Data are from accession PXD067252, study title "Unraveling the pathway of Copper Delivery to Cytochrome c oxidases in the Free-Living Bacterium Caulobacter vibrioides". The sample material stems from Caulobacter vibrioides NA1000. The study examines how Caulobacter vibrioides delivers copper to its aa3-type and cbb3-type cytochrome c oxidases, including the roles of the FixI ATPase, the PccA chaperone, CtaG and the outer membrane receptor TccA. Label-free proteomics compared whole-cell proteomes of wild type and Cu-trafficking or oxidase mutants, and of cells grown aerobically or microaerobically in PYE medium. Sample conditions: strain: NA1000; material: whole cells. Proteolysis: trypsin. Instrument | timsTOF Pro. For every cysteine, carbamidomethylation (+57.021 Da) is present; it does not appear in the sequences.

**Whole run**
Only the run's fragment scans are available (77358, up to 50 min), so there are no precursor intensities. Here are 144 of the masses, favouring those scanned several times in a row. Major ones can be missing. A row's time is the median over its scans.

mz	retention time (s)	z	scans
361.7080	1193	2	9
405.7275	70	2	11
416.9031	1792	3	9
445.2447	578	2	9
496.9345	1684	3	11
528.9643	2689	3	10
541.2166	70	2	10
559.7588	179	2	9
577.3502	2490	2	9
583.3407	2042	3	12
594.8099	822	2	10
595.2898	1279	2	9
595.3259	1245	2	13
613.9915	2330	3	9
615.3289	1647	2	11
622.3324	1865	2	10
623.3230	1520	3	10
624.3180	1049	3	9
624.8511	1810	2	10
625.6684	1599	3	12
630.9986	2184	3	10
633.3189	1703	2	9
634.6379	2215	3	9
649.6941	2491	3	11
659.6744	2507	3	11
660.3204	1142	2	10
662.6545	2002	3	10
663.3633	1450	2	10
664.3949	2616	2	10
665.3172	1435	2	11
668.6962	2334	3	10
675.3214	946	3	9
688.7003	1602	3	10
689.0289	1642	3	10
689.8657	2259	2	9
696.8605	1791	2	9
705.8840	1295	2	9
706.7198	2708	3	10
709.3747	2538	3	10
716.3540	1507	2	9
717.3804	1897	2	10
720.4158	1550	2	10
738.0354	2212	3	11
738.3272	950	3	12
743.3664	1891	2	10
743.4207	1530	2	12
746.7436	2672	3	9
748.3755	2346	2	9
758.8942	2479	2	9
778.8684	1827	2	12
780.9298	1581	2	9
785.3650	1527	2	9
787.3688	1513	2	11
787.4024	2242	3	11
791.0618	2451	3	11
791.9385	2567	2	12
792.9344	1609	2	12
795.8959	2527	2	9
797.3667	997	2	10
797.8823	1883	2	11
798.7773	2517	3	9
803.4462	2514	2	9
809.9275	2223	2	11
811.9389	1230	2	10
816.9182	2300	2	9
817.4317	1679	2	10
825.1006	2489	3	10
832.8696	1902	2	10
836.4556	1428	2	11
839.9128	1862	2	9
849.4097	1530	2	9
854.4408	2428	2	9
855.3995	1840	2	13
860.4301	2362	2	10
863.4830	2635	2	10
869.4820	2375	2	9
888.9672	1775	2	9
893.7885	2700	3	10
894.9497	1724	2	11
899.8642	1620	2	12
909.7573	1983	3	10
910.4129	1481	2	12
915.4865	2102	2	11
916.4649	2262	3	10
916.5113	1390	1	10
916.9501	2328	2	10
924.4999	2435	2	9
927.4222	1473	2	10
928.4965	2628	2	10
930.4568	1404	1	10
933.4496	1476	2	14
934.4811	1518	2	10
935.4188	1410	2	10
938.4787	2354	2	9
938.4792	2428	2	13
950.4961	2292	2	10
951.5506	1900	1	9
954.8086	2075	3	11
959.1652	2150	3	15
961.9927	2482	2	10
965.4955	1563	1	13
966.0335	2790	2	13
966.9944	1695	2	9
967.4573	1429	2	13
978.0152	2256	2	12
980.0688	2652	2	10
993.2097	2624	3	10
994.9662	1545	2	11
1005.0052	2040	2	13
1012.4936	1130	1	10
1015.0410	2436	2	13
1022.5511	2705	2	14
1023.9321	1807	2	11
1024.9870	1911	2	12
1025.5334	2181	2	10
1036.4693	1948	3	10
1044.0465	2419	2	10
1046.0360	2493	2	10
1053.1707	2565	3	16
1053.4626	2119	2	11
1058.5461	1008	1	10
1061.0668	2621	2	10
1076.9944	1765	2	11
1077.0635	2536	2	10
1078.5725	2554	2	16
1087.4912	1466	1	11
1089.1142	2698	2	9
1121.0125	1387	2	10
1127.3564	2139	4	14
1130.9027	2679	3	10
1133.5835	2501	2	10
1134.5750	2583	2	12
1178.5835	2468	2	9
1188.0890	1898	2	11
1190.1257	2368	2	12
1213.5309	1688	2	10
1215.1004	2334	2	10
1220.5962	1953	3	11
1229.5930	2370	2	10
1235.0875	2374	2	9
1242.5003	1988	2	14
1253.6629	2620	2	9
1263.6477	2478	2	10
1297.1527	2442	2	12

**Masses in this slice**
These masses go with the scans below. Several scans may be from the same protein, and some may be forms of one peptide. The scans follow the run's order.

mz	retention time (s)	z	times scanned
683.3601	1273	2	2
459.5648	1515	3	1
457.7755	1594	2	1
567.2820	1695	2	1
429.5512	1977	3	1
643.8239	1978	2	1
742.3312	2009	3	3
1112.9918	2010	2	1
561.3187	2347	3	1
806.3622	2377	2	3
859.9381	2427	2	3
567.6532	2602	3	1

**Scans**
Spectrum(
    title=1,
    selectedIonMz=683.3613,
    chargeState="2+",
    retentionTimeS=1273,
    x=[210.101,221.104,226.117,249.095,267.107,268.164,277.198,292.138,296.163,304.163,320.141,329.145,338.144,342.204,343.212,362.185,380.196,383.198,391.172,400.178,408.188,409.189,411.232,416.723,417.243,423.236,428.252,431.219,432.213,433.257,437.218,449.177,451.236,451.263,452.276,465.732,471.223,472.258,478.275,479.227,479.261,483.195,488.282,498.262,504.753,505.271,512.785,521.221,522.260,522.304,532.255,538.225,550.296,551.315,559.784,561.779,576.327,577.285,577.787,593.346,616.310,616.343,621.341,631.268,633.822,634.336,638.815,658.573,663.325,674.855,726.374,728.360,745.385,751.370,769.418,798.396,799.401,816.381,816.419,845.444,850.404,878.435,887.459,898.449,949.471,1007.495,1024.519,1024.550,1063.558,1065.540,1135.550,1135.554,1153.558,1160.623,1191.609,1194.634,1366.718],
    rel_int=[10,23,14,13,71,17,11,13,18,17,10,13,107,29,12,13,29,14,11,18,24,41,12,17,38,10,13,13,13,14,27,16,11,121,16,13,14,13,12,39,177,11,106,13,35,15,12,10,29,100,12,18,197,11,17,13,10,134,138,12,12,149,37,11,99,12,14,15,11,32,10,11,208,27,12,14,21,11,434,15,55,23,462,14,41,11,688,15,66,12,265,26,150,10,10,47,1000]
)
Match: VIEHAAEQAIER
Confidence: 99%
Annotated peaks: {"267.11": "int(EH)", "304.16": "y2", "329.15": "int(AEQ)", "338.14": "int(EHA)", "342.20": "b3", "362.19": "int(IEH-H2O)", "380.20": "int(IEH)", "417.24": "y3", "479.26": "b4", "488.28": "y4", "522.30": "a5", "550.30": "b5", "577.29": "y10^2", "577.79": "y10^2 13C", "616.34": "y5", "621.34": "b6", "633.82": "y11^2", "674.86": "precursor-NH3^2", "728.36": "y6-NH3", "745.39": "y6", "799.40": "y7-NH3", "816.42": "y7", "878.44": "b8", "887.46": "y8", "949.47": "b9", "1007.50": "y9-NH3", "1024.52": "y9", "1135.55": "y10-H2O", "1153.56": "y10", "1191.61": "b11"}

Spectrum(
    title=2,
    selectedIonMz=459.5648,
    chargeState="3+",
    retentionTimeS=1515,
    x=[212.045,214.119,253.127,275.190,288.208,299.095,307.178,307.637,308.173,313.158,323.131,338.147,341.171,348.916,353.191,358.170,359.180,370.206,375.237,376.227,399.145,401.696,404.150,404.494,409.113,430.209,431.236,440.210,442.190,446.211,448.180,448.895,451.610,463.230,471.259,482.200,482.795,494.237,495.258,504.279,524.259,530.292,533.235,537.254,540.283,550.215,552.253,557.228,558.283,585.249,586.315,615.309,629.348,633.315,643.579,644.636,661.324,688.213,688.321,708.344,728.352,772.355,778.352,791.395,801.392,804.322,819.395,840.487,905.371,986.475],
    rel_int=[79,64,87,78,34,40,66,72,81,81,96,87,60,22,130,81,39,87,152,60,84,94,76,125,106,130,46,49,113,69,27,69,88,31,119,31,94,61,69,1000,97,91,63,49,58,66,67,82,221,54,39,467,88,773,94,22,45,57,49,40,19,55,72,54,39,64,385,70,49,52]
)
Match: DKNVTWEETVR
Confidence: 99%
Annotated peaks: {"214.12": "int(NV)", "358.17": "b3", "375.24": "y3", "401.70": "y6-NH3^2", "440.21": "b4-NH3", "504.28": "y4", "530.29": "a5", "540.28": "b5-H2O", "552.25": "b9^2", "558.28": "b5", "615.31": "y5-H2O", "633.32": "y5", "801.39": "y6-H2O", "819.40": "y6"}

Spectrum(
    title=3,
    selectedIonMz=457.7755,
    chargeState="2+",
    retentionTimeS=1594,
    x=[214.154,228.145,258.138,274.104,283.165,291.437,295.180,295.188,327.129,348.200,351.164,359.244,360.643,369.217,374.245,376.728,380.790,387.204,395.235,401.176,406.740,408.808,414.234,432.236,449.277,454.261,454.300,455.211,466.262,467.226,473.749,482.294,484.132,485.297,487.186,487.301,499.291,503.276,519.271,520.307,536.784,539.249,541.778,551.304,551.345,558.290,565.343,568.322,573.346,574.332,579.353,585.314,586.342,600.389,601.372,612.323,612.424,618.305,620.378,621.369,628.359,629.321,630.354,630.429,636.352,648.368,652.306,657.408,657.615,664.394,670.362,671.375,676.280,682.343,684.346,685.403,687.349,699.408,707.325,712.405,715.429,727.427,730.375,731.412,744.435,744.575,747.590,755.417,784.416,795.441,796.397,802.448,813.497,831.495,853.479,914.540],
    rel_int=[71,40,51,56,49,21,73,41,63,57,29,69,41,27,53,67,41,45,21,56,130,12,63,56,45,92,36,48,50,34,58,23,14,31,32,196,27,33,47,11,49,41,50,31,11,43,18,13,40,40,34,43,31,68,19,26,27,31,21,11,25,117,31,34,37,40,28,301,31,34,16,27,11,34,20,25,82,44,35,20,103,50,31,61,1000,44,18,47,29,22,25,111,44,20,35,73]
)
Match: AVSGLQIAR
Confidence: 99%
Annotated peaks: {"228.15": "y2-H2O", "359.24": "y3", "487.30": "y4", "600.39": "y5", "657.41": "y6", "727.43": "y7-NH3", "744.44": "y7"}

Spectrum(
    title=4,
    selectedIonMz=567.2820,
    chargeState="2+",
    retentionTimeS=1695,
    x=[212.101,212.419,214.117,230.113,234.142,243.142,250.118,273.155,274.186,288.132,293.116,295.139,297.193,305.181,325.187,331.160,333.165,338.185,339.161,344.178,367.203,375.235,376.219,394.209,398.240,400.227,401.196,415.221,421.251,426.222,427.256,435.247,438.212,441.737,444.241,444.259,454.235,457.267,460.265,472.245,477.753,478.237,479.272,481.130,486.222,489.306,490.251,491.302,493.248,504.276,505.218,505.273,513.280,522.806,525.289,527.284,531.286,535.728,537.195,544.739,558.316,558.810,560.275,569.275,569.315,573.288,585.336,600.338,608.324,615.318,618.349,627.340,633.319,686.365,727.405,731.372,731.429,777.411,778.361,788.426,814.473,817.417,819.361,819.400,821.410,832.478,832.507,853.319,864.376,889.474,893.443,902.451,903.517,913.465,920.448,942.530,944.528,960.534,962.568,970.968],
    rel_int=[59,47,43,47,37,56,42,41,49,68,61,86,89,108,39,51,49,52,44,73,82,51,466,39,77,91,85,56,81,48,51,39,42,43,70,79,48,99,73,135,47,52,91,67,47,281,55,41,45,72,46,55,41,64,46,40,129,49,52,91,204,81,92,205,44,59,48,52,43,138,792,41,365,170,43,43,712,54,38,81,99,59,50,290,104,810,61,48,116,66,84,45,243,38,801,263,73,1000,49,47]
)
Relative to scan 2, this peptide measures about 243.12 Da lighter. The peaks in common include scan 2's y3, y4, y5 and y6.
Match: NVTWEETVR
Confidence: 99%
Annotated peaks: {"214.12": "b2", "274.19": "y2", "375.24": "y3", "401.20": "y6-H2O^2", "504.28": "y4", "633.32": "y5", "819.40": "y6", "920.45": "y7"}

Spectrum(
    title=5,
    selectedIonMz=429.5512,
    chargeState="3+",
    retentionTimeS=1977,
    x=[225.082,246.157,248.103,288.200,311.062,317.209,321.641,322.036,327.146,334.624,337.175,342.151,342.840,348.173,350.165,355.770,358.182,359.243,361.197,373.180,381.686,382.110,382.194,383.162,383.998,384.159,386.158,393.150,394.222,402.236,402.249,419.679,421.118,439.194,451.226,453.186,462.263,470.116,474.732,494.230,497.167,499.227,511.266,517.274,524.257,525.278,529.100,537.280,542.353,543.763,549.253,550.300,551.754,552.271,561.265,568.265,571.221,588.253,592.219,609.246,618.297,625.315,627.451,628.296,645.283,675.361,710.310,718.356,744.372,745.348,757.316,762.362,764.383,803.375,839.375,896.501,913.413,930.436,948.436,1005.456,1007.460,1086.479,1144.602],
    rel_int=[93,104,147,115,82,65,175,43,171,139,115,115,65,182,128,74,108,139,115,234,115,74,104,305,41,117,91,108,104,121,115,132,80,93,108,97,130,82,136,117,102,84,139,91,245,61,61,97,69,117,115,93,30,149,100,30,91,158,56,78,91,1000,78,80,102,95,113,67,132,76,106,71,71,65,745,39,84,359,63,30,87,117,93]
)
Match: IAPGWHTYWR
Confidence: 99%
Annotated peaks: {"361.20": "y2", "373.18": "y5-NH3^2", "381.69": "y5^2", "382.19": "b7^2", "474.73": "y6^2", "494.23": "y7-H2O^2", "524.26": "y3", "525.28": "b5", "551.75": "y8^2", "588.25": "int(WHTY)", "625.32": "y4", "744.37": "y5-H2O", "745.35": "y5-NH3", "762.36": "y5", "930.44": "y6-H2O", "948.44": "y6", "1005.46": "y7"}

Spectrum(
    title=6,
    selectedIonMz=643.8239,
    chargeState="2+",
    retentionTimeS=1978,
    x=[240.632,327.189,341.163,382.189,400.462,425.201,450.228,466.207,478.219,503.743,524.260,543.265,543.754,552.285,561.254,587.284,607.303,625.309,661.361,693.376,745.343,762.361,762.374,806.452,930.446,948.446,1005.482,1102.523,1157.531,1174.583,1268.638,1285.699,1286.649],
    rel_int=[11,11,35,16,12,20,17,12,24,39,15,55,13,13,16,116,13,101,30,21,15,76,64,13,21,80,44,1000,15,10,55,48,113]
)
Same neutral mass as scan 5, in a different charge state and at about the same time. The peaks in common include that scan's y3, y4, y5 and y6.
Match: IAPGWHTYWR
Confidence: 99%
Annotated peaks: {"341.16": "int(PGW)", "466.21": "y6-NH3^2", "478.22": "int(PGWH)", "524.26": "y3", "587.28": "y9^2", "607.30": "y4-H2O", "625.31": "y4", "745.34": "y5-NH3", "762.37": "y5", "930.45": "y6-H2O", "948.45": "y6", "1005.48": "y7", "1102.52": "y8", "1286.65": "precursor"}

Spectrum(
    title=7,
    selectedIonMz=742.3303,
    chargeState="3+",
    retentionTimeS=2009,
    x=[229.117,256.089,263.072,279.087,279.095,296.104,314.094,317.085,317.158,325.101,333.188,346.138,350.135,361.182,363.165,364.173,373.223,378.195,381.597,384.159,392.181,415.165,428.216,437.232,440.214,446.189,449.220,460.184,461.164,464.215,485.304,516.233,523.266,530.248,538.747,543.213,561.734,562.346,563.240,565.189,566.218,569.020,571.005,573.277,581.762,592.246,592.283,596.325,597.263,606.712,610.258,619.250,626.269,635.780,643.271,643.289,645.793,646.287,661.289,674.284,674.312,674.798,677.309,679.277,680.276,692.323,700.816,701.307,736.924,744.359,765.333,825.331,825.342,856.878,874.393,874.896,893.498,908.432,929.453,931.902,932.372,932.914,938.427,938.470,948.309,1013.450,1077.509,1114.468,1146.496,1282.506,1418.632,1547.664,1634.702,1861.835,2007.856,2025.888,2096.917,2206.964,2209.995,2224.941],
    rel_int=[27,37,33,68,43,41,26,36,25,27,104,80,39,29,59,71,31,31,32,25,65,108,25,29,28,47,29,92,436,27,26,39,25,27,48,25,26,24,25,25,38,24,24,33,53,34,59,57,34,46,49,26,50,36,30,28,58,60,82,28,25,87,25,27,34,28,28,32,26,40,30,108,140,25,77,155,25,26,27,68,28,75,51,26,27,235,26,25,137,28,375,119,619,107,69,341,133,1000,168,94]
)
Match: QAYDLSEAGQSHLDFDDTGR
Confidence: 99%
Annotated peaks: {"229.12": "int(DL)", "333.19": "y3", "346.14": "b3-NH3", "350.14": "int(AYD)", "363.17": "b3", "392.18": "int(YDL)", "460.18": "b4-H2O", "461.16": "b4-NH3", "563.24": "y5", "573.28": "b5-H2O", "581.76": "y10^2", "635.78": "b12-NH3^2", "645.79": "y11^2", "661.29": "b6-NH3", "674.31": "y12^2", "692.32": "b13-NH3^2", "700.82": "b13^2", "701.31": "y13-NH3^2", "765.33": "y14-H2O^2", "825.34": "y7", "874.39": "y16^2", "874.90": "y16^2 13C", "931.90": "y17^2", "938.43": "y8", "1013.45": "y18^2", "1418.63": "y13", "1547.66": "y14", "1634.70": "y15", "2007.86": "y18-H2O", "2025.89": "y18", "2096.92": "y19"}

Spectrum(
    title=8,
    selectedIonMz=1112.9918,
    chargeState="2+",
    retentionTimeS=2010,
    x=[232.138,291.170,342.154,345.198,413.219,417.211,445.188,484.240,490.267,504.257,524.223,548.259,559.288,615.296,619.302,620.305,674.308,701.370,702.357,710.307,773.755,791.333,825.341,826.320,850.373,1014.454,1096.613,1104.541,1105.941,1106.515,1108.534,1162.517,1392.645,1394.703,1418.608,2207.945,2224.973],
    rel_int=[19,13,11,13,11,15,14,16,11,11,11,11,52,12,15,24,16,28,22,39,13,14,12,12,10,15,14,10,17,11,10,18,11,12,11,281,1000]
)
The same neutral mass as scan 7, at another charge and at about the same time. Recurring here: that scan's y7, y12^2 and y13.
Match: QAYDLSEAGQSHLDFDDTGR
Confidence: 90%
Annotated peaks: {"232.14": "y2", "674.31": "y12^2", "710.31": "y6", "825.34": "y7", "1162.52": "y10", "1418.61": "y13", "2224.97": "precursor"}

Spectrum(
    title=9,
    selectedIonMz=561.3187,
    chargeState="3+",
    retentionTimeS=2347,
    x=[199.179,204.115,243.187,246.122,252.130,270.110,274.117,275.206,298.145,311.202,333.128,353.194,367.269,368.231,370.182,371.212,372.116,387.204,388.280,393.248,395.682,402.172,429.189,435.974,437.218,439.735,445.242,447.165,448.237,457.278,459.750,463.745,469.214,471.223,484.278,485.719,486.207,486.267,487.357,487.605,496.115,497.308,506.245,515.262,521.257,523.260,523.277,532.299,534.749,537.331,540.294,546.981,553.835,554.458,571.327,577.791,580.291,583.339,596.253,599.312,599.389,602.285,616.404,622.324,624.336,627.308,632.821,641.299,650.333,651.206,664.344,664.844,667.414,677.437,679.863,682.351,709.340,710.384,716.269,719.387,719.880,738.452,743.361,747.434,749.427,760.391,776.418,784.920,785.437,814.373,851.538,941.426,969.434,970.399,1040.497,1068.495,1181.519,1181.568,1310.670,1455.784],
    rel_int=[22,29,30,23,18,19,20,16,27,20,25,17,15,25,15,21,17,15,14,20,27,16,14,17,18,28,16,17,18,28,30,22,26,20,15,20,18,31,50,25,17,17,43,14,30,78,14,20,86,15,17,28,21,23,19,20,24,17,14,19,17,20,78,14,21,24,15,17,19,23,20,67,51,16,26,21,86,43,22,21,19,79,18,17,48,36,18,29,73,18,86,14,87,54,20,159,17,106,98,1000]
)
Match: LLPRPGDWMEVLKK
Confidence: 99%
Annotated peaks: {"199.18": "a2", "275.21": "y2", "447.17": "int(WME)", "459.75": "b8-NH3^2", "487.36": "y4", "523.26": "int(PRPGD)", "616.40": "y5", "679.86": "y11^2", "709.34": "int(PRPGDW)", "716.27": "int(PGDWME)", "719.39": "y12-H2O^2", "719.88": "y12-NH3^2", "747.43": "y6", "749.43": "b7", "776.42": "y13-NH3^2", "784.92": "y13^2", "1455.78": "y12"}

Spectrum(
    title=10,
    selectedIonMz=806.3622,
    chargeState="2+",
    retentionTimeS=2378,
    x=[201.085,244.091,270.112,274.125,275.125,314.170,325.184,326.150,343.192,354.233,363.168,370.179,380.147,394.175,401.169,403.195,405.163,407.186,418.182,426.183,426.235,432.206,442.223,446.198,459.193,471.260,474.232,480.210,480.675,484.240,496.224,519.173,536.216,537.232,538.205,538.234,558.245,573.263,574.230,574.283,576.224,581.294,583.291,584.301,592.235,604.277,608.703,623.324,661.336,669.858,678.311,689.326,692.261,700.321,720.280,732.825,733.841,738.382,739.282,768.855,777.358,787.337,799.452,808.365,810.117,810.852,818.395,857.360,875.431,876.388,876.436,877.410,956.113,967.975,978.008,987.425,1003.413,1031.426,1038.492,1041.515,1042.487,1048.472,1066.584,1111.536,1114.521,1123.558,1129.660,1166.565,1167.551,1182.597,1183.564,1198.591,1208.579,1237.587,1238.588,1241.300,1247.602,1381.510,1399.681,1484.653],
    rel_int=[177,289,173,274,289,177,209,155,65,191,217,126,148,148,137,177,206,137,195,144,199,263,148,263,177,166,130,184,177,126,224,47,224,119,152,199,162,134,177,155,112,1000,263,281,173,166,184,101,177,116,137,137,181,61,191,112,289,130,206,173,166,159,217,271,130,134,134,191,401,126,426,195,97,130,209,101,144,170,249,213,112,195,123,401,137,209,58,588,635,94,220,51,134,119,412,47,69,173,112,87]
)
Match: GADMAGAYFFPYSSK
Confidence: 99%
Annotated peaks: {"244.09": "b3", "484.24": "y4", "574.23": "b7", "581.29": "y5", "875.43": "y7", "876.44": "y7 13C", "1031.43": "b10", "1038.49": "y8", "1237.59": "y11"}

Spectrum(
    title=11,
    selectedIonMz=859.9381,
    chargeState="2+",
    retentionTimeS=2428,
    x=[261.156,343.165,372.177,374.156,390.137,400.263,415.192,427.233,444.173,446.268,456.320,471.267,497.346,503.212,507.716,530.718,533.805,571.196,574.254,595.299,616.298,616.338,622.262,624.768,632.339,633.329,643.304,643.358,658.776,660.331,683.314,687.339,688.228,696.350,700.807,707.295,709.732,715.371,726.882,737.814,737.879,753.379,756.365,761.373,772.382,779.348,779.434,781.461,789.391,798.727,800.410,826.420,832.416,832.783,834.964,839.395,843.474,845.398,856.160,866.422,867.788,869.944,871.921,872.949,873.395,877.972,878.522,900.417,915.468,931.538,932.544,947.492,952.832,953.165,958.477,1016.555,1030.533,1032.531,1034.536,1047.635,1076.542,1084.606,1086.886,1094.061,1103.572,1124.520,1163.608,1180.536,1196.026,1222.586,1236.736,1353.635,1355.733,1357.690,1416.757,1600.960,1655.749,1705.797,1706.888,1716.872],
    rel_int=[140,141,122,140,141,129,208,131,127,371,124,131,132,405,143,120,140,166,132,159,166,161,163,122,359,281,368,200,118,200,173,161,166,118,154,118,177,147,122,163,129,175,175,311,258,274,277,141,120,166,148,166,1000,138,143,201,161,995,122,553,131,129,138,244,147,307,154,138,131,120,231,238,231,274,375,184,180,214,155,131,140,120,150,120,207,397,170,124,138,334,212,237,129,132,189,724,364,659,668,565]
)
Match: IMEELASLAEGETAVR
Confidence: 99%
Annotated peaks: {"446.27": "y4", "503.21": "b4", "616.30": "b5", "632.34": "y6", "687.34": "b6", "737.88": "y14^2", "756.37": "b7-H2O", "761.37": "y7", "832.42": "y8", "958.48": "b9", "1032.53": "y10", "1103.57": "y11"}

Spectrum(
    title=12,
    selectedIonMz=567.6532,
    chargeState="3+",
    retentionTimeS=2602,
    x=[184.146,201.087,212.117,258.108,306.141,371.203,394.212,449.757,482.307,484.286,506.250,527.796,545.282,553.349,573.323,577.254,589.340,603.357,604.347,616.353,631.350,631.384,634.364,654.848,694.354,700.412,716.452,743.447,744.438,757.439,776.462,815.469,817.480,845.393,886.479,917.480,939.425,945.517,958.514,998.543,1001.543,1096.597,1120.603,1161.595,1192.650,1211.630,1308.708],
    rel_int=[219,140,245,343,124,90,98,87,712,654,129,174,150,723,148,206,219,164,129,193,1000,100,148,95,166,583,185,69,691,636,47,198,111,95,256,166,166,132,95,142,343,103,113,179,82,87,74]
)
Match: RVDLFIAEGFAPLPR
Confidence: 99%
Annotated peaks: {"201.09": "int(AE)", "258.11": "int(AEG)", "371.20": "b3", "482.31": "y4", "484.29": "b4", "553.35": "y5", "603.36": "a5", "631.35": "b5", "700.41": "y6", "744.44": "b6", "757.44": "y7", "815.47": "b7", "886.48": "y8", "1001.54": "b9"}

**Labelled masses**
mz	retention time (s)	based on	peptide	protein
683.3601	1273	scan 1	VIEHAAEQAIER	Thiol:disulfide interchange protein DsbD (A0A0H3C693)
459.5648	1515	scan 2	DKNVTWEETVR	Glycosyltransferase (A0A0H3C6E6)
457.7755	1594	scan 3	AVSGLQIAR	Undecaprenyl-phosphomannose:protein mannosyltransferase (A0A0H3C413)
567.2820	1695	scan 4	NVTWEETVR	Glycosyltransferase (A0A0H3C6E6)
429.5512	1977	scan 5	IAPGWHTYWR	Thiol:disulfide interchange protein DsbD (A0A0H3C693)
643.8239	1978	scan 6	IAPGWHTYWR	Thiol:disulfide interchange protein DsbD (A0A0H3C693)
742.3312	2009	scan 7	QAYDLSEAGQSHLDFDDTGR	Glycosyltransferase (A0A0H3C6E6)
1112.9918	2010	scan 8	QAYDLSEAGQSHLDFDDTGR	Glycosyltransferase (A0A0H3C6E6)
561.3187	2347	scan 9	LLPRPGDWMEVLKK	Thiol:disulfide interchange protein DsbD (A0A0H3C693)
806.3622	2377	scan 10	GADMAGAYFFPYSSK	Thiol:disulfide interchange protein DsbD (A0A0H3C693)
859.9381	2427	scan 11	IMEELASLAEGETAVR	Uncharacterized protein (A0A0H3C9Y6)
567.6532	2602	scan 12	RVDLFIAEGFAPLPR	Undecaprenyl-phosphomannose:protein mannosyltransferase (A0A0H3C413)

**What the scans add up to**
- Scans 1, 5, 6, 9 and 10: 4 peptides of Thiol:disulfide interchange protein DsbD (CCNA_00217, A0A0H3C693). These scans cover residues 59-68, 210-236 and 491-504 of its 716 residues.
- Scans 2, 4, 7 and 8: 3 peptides of Glycosyltransferase (CCNA_01066, A0A0H3C6E6). These scans cover residues 94-113 and 331-341 of its 345 residues.
- Scans 3 and 12: 2 peptides of Undecaprenyl-phosphomannose:protein mannosyltransferase (CCNA_00209, A0A0H3C413). These scans cover residues 477-485 and 495-509 of its 524 residues.